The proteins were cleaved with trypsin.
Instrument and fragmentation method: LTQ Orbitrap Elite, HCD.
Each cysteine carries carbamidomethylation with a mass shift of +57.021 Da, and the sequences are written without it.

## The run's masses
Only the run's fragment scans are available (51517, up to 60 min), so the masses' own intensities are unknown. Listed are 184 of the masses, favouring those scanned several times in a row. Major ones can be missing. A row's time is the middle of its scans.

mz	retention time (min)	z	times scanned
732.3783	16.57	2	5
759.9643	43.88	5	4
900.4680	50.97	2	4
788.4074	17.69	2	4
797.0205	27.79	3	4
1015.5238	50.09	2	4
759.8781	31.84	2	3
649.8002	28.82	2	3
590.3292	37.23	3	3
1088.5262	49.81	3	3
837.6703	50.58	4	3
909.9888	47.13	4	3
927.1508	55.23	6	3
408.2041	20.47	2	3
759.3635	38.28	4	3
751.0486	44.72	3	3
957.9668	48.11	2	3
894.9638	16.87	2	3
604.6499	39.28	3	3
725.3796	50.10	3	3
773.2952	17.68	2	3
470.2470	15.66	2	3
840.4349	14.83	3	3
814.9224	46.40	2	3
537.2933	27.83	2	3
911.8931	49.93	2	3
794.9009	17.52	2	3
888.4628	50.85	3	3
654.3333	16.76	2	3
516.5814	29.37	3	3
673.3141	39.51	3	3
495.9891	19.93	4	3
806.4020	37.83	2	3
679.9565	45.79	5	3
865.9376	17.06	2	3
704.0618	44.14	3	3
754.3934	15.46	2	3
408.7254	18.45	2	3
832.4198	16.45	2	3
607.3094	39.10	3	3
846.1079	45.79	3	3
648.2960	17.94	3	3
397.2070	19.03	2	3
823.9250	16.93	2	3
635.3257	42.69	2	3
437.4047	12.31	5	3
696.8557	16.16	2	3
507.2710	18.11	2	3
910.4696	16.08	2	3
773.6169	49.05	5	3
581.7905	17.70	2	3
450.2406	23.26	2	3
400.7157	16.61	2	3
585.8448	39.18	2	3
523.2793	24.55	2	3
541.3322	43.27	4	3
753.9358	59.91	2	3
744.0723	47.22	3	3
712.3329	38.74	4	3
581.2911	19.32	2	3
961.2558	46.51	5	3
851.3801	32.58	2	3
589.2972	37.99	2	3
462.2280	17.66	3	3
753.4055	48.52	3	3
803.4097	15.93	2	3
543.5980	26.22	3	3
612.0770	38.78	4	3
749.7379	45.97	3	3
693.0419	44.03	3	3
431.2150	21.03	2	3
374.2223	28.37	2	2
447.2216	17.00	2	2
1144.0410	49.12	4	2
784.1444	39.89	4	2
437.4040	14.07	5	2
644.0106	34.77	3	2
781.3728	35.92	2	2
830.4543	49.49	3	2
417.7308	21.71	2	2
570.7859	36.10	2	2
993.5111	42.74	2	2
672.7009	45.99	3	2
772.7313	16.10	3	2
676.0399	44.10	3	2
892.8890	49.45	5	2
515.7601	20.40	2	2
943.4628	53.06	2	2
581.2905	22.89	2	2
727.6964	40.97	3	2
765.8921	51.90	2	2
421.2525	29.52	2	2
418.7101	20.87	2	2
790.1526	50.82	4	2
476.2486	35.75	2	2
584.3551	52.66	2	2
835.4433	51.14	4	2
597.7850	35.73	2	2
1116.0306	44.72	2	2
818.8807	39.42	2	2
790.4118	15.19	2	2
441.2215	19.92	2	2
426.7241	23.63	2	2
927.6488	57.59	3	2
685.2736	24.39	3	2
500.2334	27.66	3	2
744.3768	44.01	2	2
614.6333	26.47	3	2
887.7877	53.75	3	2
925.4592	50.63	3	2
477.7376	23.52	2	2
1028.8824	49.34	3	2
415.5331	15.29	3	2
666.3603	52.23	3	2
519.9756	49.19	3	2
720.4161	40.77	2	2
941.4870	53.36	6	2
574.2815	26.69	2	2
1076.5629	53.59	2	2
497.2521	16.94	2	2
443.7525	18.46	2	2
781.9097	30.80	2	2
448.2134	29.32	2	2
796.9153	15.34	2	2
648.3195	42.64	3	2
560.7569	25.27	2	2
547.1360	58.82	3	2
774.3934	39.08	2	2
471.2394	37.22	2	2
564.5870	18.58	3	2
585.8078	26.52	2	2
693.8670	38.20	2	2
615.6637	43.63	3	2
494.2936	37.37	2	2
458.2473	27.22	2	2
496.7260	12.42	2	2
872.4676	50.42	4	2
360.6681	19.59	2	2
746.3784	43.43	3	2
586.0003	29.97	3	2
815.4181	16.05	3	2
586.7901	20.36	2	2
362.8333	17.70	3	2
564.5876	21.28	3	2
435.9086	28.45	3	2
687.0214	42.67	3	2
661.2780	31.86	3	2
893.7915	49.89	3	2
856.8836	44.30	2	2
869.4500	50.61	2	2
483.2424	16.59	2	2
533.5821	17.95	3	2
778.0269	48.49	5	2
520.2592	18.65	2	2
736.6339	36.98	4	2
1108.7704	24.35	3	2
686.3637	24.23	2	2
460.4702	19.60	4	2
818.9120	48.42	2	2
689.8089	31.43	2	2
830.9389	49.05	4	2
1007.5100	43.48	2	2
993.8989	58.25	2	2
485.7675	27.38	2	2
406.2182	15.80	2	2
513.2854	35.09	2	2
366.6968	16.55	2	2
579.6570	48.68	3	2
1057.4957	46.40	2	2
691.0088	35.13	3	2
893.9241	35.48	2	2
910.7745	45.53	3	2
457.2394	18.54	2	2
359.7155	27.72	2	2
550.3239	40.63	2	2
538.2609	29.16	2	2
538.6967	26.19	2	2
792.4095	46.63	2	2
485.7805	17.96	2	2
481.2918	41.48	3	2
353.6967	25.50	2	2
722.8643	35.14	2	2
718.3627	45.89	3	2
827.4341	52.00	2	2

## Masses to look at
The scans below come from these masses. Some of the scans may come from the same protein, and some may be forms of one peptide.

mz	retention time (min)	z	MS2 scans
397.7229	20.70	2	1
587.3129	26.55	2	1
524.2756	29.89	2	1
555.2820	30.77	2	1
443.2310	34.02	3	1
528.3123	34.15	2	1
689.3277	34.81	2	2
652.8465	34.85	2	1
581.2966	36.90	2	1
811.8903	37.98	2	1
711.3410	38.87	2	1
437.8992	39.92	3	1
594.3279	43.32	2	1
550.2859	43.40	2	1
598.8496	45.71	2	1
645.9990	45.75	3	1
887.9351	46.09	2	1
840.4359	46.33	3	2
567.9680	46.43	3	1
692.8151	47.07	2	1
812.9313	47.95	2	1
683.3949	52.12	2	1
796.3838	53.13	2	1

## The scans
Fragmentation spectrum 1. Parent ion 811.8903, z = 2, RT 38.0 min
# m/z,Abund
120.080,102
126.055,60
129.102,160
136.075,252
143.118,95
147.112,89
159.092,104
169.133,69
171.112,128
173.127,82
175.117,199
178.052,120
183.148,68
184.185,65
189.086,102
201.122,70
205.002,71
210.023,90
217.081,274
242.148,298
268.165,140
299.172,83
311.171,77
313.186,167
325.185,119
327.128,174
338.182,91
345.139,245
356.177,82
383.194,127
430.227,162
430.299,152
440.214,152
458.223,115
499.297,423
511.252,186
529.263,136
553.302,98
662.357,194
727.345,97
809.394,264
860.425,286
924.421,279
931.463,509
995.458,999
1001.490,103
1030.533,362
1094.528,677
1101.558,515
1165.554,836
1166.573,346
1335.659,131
Interpretation: SEAGLAVADM[Oxidation]YPNLR
How sure: high, 99%
Other contenders: none in contention
Explained peaks: 995.46 (y8); 1165.55 (y10); 1094.53 (y9); 1101.56 (y10-CH4SO); 931.46 (y8-CH4SO); 499.30 (y4); 1030.53 (y9-CH4SO); 242.15 (internal-AGL); 860.43 (y7-CH4SO); 924.42 (y7); 217.08 (b2); 809.39 (y6); 136.08 (Imm-Y); 345.14 (b4); 175.12 (y1); 662.36 (y5); 511.25 (b6-H2O); 327.13 (b4-H2O); 313.19 (internal-AGLA); 430.23 (a5); 440.21 (b5-H2O); 529.26 (b6); 1335.66 (y12); 171.11 (internal-GL); 325.19 (internal-PNL); 458.22 (b5); 189.09 (a2); 143.12 (internal-GL-CO)

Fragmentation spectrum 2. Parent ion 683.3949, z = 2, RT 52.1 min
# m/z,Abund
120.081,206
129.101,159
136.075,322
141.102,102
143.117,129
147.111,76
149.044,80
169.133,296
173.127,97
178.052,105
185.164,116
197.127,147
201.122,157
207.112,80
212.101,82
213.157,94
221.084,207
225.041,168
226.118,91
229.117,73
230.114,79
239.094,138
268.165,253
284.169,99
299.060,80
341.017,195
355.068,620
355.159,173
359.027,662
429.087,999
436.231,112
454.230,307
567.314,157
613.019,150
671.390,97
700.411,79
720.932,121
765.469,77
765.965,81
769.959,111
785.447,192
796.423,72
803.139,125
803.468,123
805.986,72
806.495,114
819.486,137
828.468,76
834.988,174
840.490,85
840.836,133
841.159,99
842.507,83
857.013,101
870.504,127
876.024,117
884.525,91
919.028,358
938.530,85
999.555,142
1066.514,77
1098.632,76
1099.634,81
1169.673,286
Interpretation: PVAVDALAVFVHK
How sure: high, 99%
Other contenders: none in contention
Explained peaks: 169.13 (a2); 1169.67 (y11); 268.17 (b3); 120.08 (Imm-F); 129.10 (y1-H2O); 197.13 (b2); 999.56 (y9); 284.17 (y2); 884.53 (y8); 1099.63 (y10 13C); 700.41 (y6); 1098.63 (y10); 147.11 (y1)

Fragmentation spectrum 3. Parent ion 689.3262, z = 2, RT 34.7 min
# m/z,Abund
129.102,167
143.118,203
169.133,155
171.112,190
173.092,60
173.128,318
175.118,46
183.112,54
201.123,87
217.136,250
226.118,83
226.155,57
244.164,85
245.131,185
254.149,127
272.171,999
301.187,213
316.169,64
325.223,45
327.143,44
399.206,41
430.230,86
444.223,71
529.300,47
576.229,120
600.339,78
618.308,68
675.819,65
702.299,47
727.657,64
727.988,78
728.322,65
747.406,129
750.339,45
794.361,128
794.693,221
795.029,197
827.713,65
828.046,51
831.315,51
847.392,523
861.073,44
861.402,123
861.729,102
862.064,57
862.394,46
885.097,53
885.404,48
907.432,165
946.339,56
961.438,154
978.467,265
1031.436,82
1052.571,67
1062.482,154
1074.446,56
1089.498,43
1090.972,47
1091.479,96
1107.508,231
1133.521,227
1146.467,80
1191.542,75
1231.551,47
Interpretation: LMATNPSEFDPR
How sure: high, 99%
Other contenders: none in contention
Explained peaks: 272.17 (y2); 847.39 (y7); 217.14 (a2); 1133.52 (y10); 245.13 (b2); 961.44 (y8); 1062.48 (y9); 576.23 (internal-PSEFD); 316.17 (b3); 175.12 (y1); 750.34 (y6); 399.21 (b4-H2O)

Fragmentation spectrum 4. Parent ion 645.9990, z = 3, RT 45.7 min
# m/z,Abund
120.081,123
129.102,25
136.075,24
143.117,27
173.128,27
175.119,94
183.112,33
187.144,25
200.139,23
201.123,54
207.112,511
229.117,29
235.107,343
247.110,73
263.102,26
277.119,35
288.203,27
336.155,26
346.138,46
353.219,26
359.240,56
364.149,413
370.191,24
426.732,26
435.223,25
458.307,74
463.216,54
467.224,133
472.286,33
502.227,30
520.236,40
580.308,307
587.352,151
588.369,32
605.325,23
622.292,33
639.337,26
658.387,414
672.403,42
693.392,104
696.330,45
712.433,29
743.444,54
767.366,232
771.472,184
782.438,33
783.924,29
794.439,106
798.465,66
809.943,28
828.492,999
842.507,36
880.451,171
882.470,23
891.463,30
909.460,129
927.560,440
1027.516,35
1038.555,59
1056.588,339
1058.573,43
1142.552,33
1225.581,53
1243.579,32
Interpretation: TEIHSQAIFDTILYER
How sure: high, 99%
Other contenders: none in contention
Explained peaks: 364.15 (internal-FDT); 580.31 (y4); 767.37 (b7); 880.45 (b8); 467.22 (y3); 909.46 (y7); 120.08 (Imm-F); 794.44 (y6); 693.39 (y5); 175.12 (y1); 1225.58 (b11-H2O); 346.14 (internal-FDT-H2O); 696.33 (b6); 1027.52 (b9); 1142.55 (b10); 891.46 (y7-H2O); 136.08 (Imm-Y)

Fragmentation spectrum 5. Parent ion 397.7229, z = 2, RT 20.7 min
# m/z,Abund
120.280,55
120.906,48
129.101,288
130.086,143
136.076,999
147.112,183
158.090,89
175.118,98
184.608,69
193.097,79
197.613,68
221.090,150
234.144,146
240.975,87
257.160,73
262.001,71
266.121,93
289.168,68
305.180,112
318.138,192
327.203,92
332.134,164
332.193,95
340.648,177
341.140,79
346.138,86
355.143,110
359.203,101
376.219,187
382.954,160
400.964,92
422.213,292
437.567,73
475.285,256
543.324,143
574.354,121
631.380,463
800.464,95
Interpretation: YGVVAASK
How sure: high, 99%
Other contenders: none in contention
Explained peaks: 136.08 (Imm-Y); 631.38 (y7); 129.10 (y1-H2O); 475.29 (y5); 376.22 (y4); 147.11 (y1); 221.09 (b2); 234.14 (y2); 130.09 (y1-NH3); 574.35 (y6); 305.18 (y3); 327.20 (internal-GVVA); 193.10 (a2)

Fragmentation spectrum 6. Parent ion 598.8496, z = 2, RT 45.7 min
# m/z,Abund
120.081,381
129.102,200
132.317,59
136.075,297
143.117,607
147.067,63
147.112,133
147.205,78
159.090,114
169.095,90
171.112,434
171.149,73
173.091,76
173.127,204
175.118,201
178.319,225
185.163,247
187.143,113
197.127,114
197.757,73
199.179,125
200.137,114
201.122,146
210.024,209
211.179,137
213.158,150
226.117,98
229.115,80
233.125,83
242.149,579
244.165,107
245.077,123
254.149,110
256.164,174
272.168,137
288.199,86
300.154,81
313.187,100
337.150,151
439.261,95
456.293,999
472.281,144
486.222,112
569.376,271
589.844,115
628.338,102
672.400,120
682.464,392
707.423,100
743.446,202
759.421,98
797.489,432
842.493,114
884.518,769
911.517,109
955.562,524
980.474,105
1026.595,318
Interpretation: GLAASDLIPAIR
How sure: high, 99%
Other contenders: none in contention
Explained peaks: 456.29 (y4); 884.52 (y8); 143.12 (a2); 242.15 (b3); 955.56 (y9); 171.11 (b2); 797.49 (y7); 682.46 (y6); 1026.60 (y10); 569.38 (y5); 175.12 (y1); 256.16 (internal-LAA); 589.84 (precursor-H2O++); 628.34 (b7); 313.19 (b4); 439.26 (y4-NH3); 288.20 (y2)

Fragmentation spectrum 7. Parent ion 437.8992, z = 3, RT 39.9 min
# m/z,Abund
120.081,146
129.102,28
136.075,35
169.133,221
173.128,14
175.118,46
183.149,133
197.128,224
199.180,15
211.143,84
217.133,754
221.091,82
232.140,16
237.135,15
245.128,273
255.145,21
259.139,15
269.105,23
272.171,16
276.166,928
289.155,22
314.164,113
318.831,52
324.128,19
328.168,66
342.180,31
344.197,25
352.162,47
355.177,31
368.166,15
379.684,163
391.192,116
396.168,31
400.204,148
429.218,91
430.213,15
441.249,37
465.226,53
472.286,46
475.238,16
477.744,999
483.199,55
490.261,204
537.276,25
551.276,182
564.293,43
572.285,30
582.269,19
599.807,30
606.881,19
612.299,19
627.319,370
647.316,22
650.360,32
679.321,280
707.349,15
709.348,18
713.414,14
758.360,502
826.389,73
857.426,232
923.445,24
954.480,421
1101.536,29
Interpretation: LPFPVMHVDTR
How sure: high, 99%
Other contenders: none in contention
Explained peaks: 477.74 (y8++); 276.17 (y2); 217.13 (internal-PF-CO); 758.36 (y6); 954.48 (y8); 627.32 (y5); 679.32 (internal-PVMHVD); 245.13 (internal-PF); 857.43 (y7); 197.13 (internal-PV); 169.13 (internal-PV-CO); 490.26 (y4); 551.28 (y9++); 379.68 (y6++); 400.20 (y10+++); 120.08 (Imm-F); 183.15 (a2); 391.19 (y3); 314.16 (y5++); 429.22 (y7++); 211.14 (b2); 328.17 (internal-PVM); 483.20 (internal-MHVD); 465.23 (internal-PVMH); 318.83 (y8+++); 352.16 (internal-HVD); 175.12 (y1); 564.29 (internal-PVMHV); 441.25 (internal-PFPV); 342.18 (internal-PFP); 599.81 (y10++); 572.29 (internal-PFPVM); 344.20 (internal-FPV); 269.11 (internal-MH); 709.35 (internal-PFPVMH); 475.24 (internal-FPVM); 237.14 (internal-HV); 259.14 (y2-NH3)

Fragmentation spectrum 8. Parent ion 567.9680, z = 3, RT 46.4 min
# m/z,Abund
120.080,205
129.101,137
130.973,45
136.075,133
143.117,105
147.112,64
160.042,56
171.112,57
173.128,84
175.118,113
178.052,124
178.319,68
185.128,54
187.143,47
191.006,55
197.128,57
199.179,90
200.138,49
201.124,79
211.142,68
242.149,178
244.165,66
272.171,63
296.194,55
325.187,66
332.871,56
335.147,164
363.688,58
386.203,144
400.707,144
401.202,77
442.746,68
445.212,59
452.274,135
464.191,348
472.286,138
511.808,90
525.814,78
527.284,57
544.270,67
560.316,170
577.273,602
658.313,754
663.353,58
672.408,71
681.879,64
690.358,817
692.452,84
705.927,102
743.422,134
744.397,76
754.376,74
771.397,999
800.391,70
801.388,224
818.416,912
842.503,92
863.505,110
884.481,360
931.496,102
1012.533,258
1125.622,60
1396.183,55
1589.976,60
Interpretation: KGATGENLLQLLECR
How sure: high, 99%
Other contenders: none in contention
Explained peaks: 771.40 (b8); 818.42 (y6); 690.36 (y5); 658.31 (b7); 577.27 (y4); 884.48 (b9); 464.19 (y3); 1012.53 (b10); 801.39 (y6-NH3); 120.08 (b3-H2O++); 242.15 (internal-LQ); 335.15 (y2); 386.20 (b8++); 400.71 (y6-H2O++); 175.12 (y1); 931.50 (y7); 401.20 (y6-NH3++); 754.38 (b8-NH3); 442.75 (b9++); 544.27 (b6); 1125.62 (b11)

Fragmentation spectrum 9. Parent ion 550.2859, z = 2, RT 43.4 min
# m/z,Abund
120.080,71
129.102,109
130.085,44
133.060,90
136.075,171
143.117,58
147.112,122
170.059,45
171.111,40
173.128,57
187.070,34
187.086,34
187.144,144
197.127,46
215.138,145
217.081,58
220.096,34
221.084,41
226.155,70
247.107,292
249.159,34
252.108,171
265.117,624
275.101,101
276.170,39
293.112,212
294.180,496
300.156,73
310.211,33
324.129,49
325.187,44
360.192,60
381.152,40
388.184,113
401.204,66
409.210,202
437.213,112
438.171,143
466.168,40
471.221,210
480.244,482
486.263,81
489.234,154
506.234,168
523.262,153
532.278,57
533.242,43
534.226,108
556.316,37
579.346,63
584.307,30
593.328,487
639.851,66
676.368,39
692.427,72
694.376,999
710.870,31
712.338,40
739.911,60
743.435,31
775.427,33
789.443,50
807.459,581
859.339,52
Interpretation: EYLTLADFK
How sure: high, 99%
Other contenders: none in contention
Explained peaks: 694.38 (y6); 265.12 (a2); 807.46 (y7); 294.18 (y2); 593.33 (y5); 480.24 (y4); 293.11 (b2); 409.21 (y3); 136.08 (Imm-Y); 489.23 (b4-H2O); 215.14 (internal-LT); 187.14 (internal-LT-CO); 147.11 (y1); 388.18 (b3-H2O); 129.10 (y1-H2O); 275.10 (b2-H2O); 300.16 (internal-LAD); 120.08 (Imm-F); 401.20 (internal-TLAD); 789.44 (y7-H2O); 197.13 (internal-LT-H2O); 130.09 (y1-NH3); 676.37 (y6-H2O); 276.17 (y2-H2O); 187.07 (internal-AD)

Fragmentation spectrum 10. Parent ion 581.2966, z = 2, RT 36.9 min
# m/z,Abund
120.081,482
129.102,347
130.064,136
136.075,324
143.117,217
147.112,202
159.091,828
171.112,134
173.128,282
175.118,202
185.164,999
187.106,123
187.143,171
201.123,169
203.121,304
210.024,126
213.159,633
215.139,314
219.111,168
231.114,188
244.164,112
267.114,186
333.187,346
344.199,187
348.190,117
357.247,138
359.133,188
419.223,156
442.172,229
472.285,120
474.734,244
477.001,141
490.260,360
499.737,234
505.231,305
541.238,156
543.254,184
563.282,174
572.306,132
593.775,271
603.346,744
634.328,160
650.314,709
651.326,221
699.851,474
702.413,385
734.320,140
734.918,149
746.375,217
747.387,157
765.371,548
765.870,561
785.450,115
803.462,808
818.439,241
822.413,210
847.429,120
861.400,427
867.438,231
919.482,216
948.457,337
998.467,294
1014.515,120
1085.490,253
Interpretation: DGWTVIAASNK
How sure: high, 99%
Other contenders: none in contention
Explained peaks: 159.09 (Imm-W); 803.46 (y8); 603.35 (y6); 702.41 (y7); 490.26 (y5); 129.10 (y1-H2O); 998.47 (b10-NH3); 442.17 (b4-H2O); 147.11 (y1); 359.13 (b3); 541.24 (b5-H2O); 419.22 (y4); 348.19 (y3); 785.45 (y8-H2O)

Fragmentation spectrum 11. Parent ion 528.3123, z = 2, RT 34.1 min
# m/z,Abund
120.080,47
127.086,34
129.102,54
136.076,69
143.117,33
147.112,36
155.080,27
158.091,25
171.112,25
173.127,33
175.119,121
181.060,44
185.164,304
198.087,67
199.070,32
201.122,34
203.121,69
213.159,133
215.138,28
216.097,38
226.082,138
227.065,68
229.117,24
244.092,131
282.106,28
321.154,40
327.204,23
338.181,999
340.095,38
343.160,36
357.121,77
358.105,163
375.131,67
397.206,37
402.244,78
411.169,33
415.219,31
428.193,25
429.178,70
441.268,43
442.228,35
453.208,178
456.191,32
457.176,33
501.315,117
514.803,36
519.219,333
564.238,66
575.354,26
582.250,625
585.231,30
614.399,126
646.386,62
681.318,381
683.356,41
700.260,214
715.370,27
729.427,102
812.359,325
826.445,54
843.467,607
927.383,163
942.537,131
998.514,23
Interpretation: IVNDLVLNR
How sure: high, 99%
Other contenders: none in contention
Explained peaks: 843.47 (y7); 185.16 (a2); 213.16 (b2); 942.54 (y8); 614.40 (y5); 175.12 (y1); 501.32 (y4); 729.43 (y6); 402.24 (y3); 826.45 (y7-NH3); 441.27 (internal-DLVL); 343.16 (internal-NDL); 442.23 (b4); 158.09 (y1-NH3); 327.20 (b3)

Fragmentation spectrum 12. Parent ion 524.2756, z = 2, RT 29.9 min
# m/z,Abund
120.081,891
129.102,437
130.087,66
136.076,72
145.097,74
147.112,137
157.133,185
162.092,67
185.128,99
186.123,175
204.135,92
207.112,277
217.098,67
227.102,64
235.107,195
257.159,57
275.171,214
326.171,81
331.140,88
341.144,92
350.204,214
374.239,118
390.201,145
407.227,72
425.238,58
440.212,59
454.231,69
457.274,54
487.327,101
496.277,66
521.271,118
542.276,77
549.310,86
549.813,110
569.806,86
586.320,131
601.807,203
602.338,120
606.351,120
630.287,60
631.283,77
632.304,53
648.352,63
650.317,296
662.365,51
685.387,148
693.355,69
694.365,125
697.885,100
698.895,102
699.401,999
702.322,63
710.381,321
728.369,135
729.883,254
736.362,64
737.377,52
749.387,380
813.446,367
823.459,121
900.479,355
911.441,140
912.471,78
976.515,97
Interpretation: FSNPDLVAGK
How sure: high, 99%
Other contenders: none in contention
Explained peaks: 699.40 (y7); 120.08 (Imm-F); 129.10 (y1-H2O); 813.45 (y8); 900.48 (y9); 207.11 (a2); 275.17 (y3); 350.20 (y7++); 235.11 (b2); 186.12 (y2-H2O); 147.11 (y1); 374.24 (y4); 487.33 (y5); 204.14 (y2); 331.14 (b3-H2O); 326.17 (internal-PDL); 407.23 (y8++); 217.10 (b2-H2O); 130.09 (y1-NH3); 496.28 (internal-PDLVA); 440.21 (internal-NPDL); 425.24 (internal-PDLV); 257.16 (y3-H2O)
Probably co-isolated: IAGKPENIVENM[Oxidation]IK, 3+, precursor 524.62. Ions: 185.13 (b2); 521.27 (y4); 650.32 (y5); 710.38 (b7); 749.39 (y6); 976.52 (y8)

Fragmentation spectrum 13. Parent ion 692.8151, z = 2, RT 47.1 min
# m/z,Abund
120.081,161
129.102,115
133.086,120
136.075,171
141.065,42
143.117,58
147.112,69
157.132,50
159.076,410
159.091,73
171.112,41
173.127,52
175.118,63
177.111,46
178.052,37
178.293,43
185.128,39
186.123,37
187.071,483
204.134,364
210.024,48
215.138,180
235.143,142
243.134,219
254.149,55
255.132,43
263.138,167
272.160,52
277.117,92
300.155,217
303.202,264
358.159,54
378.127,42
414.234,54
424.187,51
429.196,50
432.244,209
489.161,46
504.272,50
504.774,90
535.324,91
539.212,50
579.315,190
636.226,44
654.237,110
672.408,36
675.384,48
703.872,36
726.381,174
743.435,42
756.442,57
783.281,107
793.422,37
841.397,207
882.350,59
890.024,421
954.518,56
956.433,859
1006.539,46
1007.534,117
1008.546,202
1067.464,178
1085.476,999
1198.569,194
Interpretation: DALEDDFFEVGK
How sure: high, 99%
Other contenders: none in contention
Explained peaks: 1085.48 (y9); 956.43 (y8); 187.07 (b2); 159.08 (a2); 204.13 (y2); 303.20 (y3); 243.13 (internal-LE); 300.16 (b3); 432.24 (y4); 1198.57 (y10); 579.32 (y5); 215.14 (internal-LE-CO); 1067.46 (y9-H2O); 726.38 (y6); 120.08 (Imm-F); 129.10 (y1-H2O); 277.12 (internal-FE); 147.11 (y1); 358.16 (internal-LED); 414.23 (y4-H2O); 272.16 (a3); 424.19 (internal-FFE); 429.20 (b4); 539.21 (internal-DFFE); 157.13 (internal-AL-CO); 378.13 (internal-DDF); 185.13 (internal-AL); 186.12 (y2-H2O)

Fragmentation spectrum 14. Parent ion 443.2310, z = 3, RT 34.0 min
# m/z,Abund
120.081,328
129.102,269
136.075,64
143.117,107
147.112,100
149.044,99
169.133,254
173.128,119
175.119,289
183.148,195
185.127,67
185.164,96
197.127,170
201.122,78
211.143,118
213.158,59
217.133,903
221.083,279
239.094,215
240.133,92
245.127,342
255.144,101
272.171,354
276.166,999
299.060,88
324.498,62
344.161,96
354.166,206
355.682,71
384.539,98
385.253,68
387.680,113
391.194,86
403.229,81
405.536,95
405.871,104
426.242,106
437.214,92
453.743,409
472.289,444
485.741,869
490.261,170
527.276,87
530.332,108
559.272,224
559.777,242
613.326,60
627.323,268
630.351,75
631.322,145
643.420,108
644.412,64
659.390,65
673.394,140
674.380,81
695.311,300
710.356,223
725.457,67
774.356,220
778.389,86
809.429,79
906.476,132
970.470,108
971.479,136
Against scan 7, this peptide measures about 16.00 Da heavier. Recurring here: that scan's b2, y1, y2, y3, y4 and y5. Moved by the same mass, divided by the ion's charge: that scan's y6 to 774.36, y6++ to 387.68, y7++ to 437.21, y8 to 970.47, y8++ to 485.74.
Interpretation: LPFPVM[Oxidation]HVDTR
How sure: high, 99%
Other contenders: none in contention
Explained peaks: 276.17 (y2); 485.74 (y8++); 453.74 (y8-CH4SO++); 120.08 (Imm-F); 695.31 (internal-PVM[Oxidation]HVD); 175.12 (y1); 627.32 (y5); 559.78 (y9++ 13C); 559.27 (y9++); 710.36 (y6-CH4SO); 774.36 (y6); 183.15 (a2); 490.26 (y4); 906.48 (y8-CH4SO); 211.14 (b2); 387.68 (y6++); 970.47 (y8); 405.87 (y10+++ 13C); 344.16 (internal-PVM[Oxidation]); 405.54 (y10+++); 437.21 (y7++); 527.28 (y9-CH4SO++); 391.19 (y3); 809.43 (y7-CH4SO); 355.68 (y6-CH4SO++)

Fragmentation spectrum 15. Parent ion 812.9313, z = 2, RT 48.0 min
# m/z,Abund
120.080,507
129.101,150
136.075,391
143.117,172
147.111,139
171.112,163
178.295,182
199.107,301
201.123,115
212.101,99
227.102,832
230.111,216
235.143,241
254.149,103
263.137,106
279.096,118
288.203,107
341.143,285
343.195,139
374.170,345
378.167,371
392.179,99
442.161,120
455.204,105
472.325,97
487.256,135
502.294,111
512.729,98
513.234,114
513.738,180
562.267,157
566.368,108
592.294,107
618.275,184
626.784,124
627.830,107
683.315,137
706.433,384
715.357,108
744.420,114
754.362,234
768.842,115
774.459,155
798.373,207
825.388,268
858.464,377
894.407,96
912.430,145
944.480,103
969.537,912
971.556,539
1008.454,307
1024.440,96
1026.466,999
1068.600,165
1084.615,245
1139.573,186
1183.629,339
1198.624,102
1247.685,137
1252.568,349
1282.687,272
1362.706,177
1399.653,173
Interpretation: VYDYILNEIQQVK
How sure: high, 99%
Other contenders: none in contention
Explained peaks: 971.56 (y8); 136.08 (Imm-Y); 858.46 (y7); 378.17 (b3); 1084.62 (y9); 235.14 (a2); 1362.71 (y11); 129.10 (y1-H2O); 147.11 (y1); 1247.69 (y10); 744.42 (y6); 502.29 (y4); 263.14 (b2); 392.18 (internal-DYI)

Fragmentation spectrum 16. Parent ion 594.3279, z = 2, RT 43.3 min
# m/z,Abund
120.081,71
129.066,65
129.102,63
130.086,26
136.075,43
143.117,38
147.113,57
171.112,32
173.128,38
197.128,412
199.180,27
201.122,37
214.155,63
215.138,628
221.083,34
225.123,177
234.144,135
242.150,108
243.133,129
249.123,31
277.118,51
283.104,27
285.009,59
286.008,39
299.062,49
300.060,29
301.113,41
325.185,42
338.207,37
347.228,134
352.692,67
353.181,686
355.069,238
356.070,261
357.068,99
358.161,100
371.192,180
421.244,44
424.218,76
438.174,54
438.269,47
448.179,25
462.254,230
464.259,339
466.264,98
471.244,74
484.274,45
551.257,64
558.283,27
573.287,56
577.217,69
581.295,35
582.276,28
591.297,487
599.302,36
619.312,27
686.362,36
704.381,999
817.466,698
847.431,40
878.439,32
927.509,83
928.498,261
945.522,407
Interpretation: EIQIIEDLSK
How sure: high, 99%
Other contenders: none in contention
Explained peaks: 704.38 (y6); 817.47 (y7); 353.18 (b3-H2O); 215.14 (a2); 591.30 (y5); 945.52 (y8); 464.26 (y8-H2O++); 928.50 (y8-NH3); 462.25 (y4); 371.19 (b3); 225.12 (b2-H2O); 234.14 (y2); 347.23 (y3); 243.13 (b2); 242.15 (internal-IQ); 358.16 (internal-IED); 466.26 (b4-H2O); 927.51 (y8-H2O); 471.24 (internal-IIED); 352.69 (y6++); 129.10 (y1-H2O); 214.16 (internal-IQ-CO); 147.11 (y1); 573.29 (y5-H2O); 484.27 (b4); 173.13 (internal-LS-CO); 201.12 (internal-LS); 130.09 (y1-NH3)

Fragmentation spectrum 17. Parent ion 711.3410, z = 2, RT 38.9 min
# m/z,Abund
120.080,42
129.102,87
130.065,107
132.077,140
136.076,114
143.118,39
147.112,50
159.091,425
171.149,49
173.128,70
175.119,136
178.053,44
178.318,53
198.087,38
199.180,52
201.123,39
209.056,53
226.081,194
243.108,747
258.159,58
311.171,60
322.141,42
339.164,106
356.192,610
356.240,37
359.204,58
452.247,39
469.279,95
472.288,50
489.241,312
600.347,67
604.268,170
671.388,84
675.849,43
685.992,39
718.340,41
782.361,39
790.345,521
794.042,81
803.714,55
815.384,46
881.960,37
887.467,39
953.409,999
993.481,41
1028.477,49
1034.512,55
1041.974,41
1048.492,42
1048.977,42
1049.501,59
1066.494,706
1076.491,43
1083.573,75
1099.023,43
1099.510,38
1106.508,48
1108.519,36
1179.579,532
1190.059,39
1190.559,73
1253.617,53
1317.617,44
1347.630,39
Interpretation: NQLLYWN[Deamidated]GQER
How sure: high, 99%
Other contenders: none in contention
Explained peaks: 953.41 (y7); 243.11 (b2); 1066.49 (y8); 356.19 (b3); 1179.58 (y9); 790.35 (y6); 159.09 (Imm-W); 489.24 (y4); 226.08 (b2-NH3); 604.27 (y5); 175.12 (y1); 136.08 (Imm-Y); 339.16 (b3-NH3); 469.28 (b4); 1048.49 (y8-H2O); 452.25 (b4-NH3)

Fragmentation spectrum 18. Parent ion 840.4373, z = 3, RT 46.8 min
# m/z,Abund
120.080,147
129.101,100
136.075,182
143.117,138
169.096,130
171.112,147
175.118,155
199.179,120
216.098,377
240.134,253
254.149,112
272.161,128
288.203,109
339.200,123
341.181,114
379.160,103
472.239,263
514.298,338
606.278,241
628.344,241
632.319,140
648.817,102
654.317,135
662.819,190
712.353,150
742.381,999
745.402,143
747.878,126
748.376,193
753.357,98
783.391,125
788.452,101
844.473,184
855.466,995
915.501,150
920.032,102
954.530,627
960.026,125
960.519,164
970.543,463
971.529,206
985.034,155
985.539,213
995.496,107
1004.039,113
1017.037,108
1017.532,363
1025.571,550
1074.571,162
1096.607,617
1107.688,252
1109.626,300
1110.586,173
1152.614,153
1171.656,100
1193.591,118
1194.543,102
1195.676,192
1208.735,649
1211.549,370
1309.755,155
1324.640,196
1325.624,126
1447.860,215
Interpretation: TNYSNPPTHGAAIVAAVLNNPELR
How sure: high, 99%
Other contenders: none in contention
Explained peaks: 742.38 (y6); 855.47 (y7); 954.53 (y8); 1096.61 (y10); 1025.57 (y9); 970.54 (y19++); 216.10 (b2); 1211.55 (b12); 514.30 (y4); 628.34 (y5); 606.28 (b12++); 1324.64 (b13); 748.38 (b15++ 13C); 1195.68 (y11); 662.82 (b13++); 136.08 (Imm-Y); 175.12 (y1); 1152.61 (y22++); 712.35 (b14++); 171.11 (internal-VA); 143.12 (internal-VA-CO); 654.32 (b13-NH3++); 747.88 (b15++); 783.39 (b16++); 288.20 (y2); 379.16 (b3)

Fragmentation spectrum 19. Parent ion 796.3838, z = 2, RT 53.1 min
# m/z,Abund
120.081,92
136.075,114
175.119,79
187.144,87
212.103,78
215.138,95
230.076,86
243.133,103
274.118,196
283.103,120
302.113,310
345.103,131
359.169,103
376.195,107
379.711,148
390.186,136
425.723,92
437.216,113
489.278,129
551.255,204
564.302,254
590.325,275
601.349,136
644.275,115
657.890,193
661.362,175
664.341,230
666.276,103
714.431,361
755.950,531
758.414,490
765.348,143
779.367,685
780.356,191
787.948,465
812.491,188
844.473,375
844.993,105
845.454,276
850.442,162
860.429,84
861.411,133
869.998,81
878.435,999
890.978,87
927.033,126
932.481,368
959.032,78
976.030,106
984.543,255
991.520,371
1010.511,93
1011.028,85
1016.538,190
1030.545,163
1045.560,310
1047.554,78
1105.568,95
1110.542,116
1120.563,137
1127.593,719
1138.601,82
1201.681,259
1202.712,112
Interpretation: DWYPWGNLANSLR
How sure: high, 99%
Other contenders: none in contention
Explained peaks: 1127.59 (y10); 844.47 (y8); 302.11 (b2); 564.30 (y10++); 274.12 (a2); 1030.55 (y9); 489.28 (y4); 136.08 (Imm-Y); 175.12 (y1)

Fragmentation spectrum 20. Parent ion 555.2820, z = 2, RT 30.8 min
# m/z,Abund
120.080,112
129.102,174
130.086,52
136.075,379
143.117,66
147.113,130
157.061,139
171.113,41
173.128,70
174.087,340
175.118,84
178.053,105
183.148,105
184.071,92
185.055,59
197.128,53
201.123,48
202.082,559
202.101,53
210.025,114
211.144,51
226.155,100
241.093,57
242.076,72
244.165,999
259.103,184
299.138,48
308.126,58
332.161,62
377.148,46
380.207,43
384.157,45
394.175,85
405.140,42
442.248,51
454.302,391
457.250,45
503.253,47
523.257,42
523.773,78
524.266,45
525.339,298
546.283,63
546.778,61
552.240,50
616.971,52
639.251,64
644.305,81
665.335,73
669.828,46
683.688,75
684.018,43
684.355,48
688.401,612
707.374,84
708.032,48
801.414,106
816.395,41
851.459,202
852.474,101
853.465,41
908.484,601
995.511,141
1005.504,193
Interpretation: NSGYYAPIPK
How sure: high, 99%
Other contenders: none in contention
Explained peaks: 244.17 (y2); 688.40 (y6); 908.48 (y8); 202.08 (b2); 454.30 (y4); 136.08 (Imm-Y); 174.09 (a2); 525.34 (y5); 851.46 (y7); 259.10 (b3); 129.10 (y1-H2O); 995.51 (y9); 147.11 (y1); 183.15 (internal-PI-CO); 226.16 (y2-H2O); 184.07 (b2-H2O); 242.08 (b3-NH3); 546.28 (precursor-H2O++); 332.16 (internal-YAP); 185.06 (b2-NH3); 308.13 (internal-SGY); 241.09 (b3-H2O); 130.09 (y1-NH3); 211.14 (internal-PI); 384.16 (internal-GYY); 405.14 (b4-NH3)

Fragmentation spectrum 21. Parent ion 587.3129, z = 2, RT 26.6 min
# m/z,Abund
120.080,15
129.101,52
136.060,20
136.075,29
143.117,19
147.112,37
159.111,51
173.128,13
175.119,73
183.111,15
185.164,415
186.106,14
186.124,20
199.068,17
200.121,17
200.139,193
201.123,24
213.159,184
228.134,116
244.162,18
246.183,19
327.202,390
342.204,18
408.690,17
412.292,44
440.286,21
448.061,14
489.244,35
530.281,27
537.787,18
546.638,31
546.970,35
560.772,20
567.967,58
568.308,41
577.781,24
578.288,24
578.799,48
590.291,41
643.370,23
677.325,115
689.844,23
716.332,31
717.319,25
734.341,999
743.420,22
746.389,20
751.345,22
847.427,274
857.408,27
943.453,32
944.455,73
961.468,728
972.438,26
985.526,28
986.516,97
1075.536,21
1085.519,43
Interpretation: VINIGSTNAER
How sure: high, 99%
Other contenders: none in contention
Explained peaks: 734.34 (y7); 961.47 (y9); 185.16 (a2); 327.20 (b3); 847.43 (y8); 200.14 (internal-IN-CO); 213.16 (b2); 228.13 (internal-IN); 677.33 (y6); 175.12 (y1); 578.80 (precursor-NH3++); 412.29 (a4); 590.29 (y5); 489.24 (y4); 943.45 (y9-H2O); 716.33 (y7-H2O); 717.32 (y7-NH3); 440.29 (b4)

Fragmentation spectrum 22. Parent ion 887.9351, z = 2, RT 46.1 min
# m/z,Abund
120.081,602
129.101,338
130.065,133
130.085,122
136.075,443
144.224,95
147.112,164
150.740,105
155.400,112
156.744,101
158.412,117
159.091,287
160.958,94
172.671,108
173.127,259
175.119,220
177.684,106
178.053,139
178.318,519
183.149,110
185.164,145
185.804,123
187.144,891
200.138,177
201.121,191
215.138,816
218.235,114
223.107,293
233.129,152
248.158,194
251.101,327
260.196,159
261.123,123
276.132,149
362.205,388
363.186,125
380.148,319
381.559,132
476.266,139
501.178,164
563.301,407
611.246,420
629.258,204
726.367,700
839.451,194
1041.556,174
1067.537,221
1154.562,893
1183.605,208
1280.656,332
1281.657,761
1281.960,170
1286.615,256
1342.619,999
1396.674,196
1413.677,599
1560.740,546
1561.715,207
Interpretation: TLFAGMSNNIYSLDTK
How sure: high, 99%
Other contenders: none in contention
Explained peaks: 1342.62 (y12); 1154.56 (y10); 187.14 (a2); 215.14 (b2); 726.37 (y6); 120.08 (Imm-F); 1413.68 (y13); 1560.74 (y14); 136.08 (Imm-Y); 563.30 (y5); 362.21 (b3); 129.10 (y1-H2O); 251.10 (internal-YS); 223.11 (internal-YS-CO); 173.13 (internal-SL-CO); 1067.54 (y9); 839.45 (y7); 248.16 (y2); 201.12 (internal-SL); 147.11 (y1); 276.13 (internal-FAG); 476.27 (y4); 363.19 (y3); 130.09 (y1-NH3)

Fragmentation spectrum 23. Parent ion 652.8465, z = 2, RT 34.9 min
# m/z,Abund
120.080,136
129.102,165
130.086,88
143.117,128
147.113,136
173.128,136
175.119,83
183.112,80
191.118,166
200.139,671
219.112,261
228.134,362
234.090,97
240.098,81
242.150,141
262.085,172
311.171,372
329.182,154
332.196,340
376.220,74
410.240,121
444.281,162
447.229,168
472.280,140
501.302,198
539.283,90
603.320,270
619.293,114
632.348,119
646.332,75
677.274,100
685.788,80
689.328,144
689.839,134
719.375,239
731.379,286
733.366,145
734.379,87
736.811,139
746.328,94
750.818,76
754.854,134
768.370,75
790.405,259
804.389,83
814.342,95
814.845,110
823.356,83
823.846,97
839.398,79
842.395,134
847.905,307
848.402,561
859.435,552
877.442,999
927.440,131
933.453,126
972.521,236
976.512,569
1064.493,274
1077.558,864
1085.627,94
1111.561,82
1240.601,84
Interpretation: NLTVSASMGPSIK
How sure: high, 99%
Other contenders: none in contention
Explained peaks: 877.44 (y9); 1077.56 (y11); 200.14 (a2); 976.51 (y10); 859.44 (y9-H2O); 311.17 (b3-H2O); 228.13 (b2); 790.41 (y8); 719.38 (y7); 501.30 (y5); 129.10 (y1-H2O); 444.28 (y4); 329.18 (b3); 147.11 (y1); 410.24 (b4-H2O); 632.35 (y6); 539.28 (y11++); 130.09 (y1-NH3); 804.39 (b8)

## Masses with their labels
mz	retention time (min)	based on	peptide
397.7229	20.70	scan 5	YGVVAASK
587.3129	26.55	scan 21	VINIGSTNAER
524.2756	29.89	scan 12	FSNPDLVAGK
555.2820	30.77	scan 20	NSGYYAPIPK
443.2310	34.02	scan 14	LPFPVM[Oxidation]HVDTR
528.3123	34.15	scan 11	IVNDLVLNR
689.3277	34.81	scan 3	LMATNPSEFDPR
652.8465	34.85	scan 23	NLTVSASMGPSIK
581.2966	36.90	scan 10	DGWTVIAASNK
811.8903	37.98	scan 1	SEAGLAVADM[Oxidation]YPNLR
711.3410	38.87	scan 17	NQLLYWN[Deamidated]GQER
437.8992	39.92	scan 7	LPFPVMHVDTR
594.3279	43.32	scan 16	EIQIIEDLSK
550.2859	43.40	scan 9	EYLTLADFK
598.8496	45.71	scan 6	GLAASDLIPAIR
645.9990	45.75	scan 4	TEIHSQAIFDTILYER
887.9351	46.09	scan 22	TLFAGMSNNIYSLDTK
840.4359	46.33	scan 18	TNYSNPPTHGAAIVAAVLNNPELR
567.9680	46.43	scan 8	KGATGENLLQLLECR
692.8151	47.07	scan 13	DALEDDFFEVGK
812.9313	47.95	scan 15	VYDYILNEIQQVK
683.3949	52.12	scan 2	PVAVDALAVFVHK
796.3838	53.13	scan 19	DWYPWGNLANSLR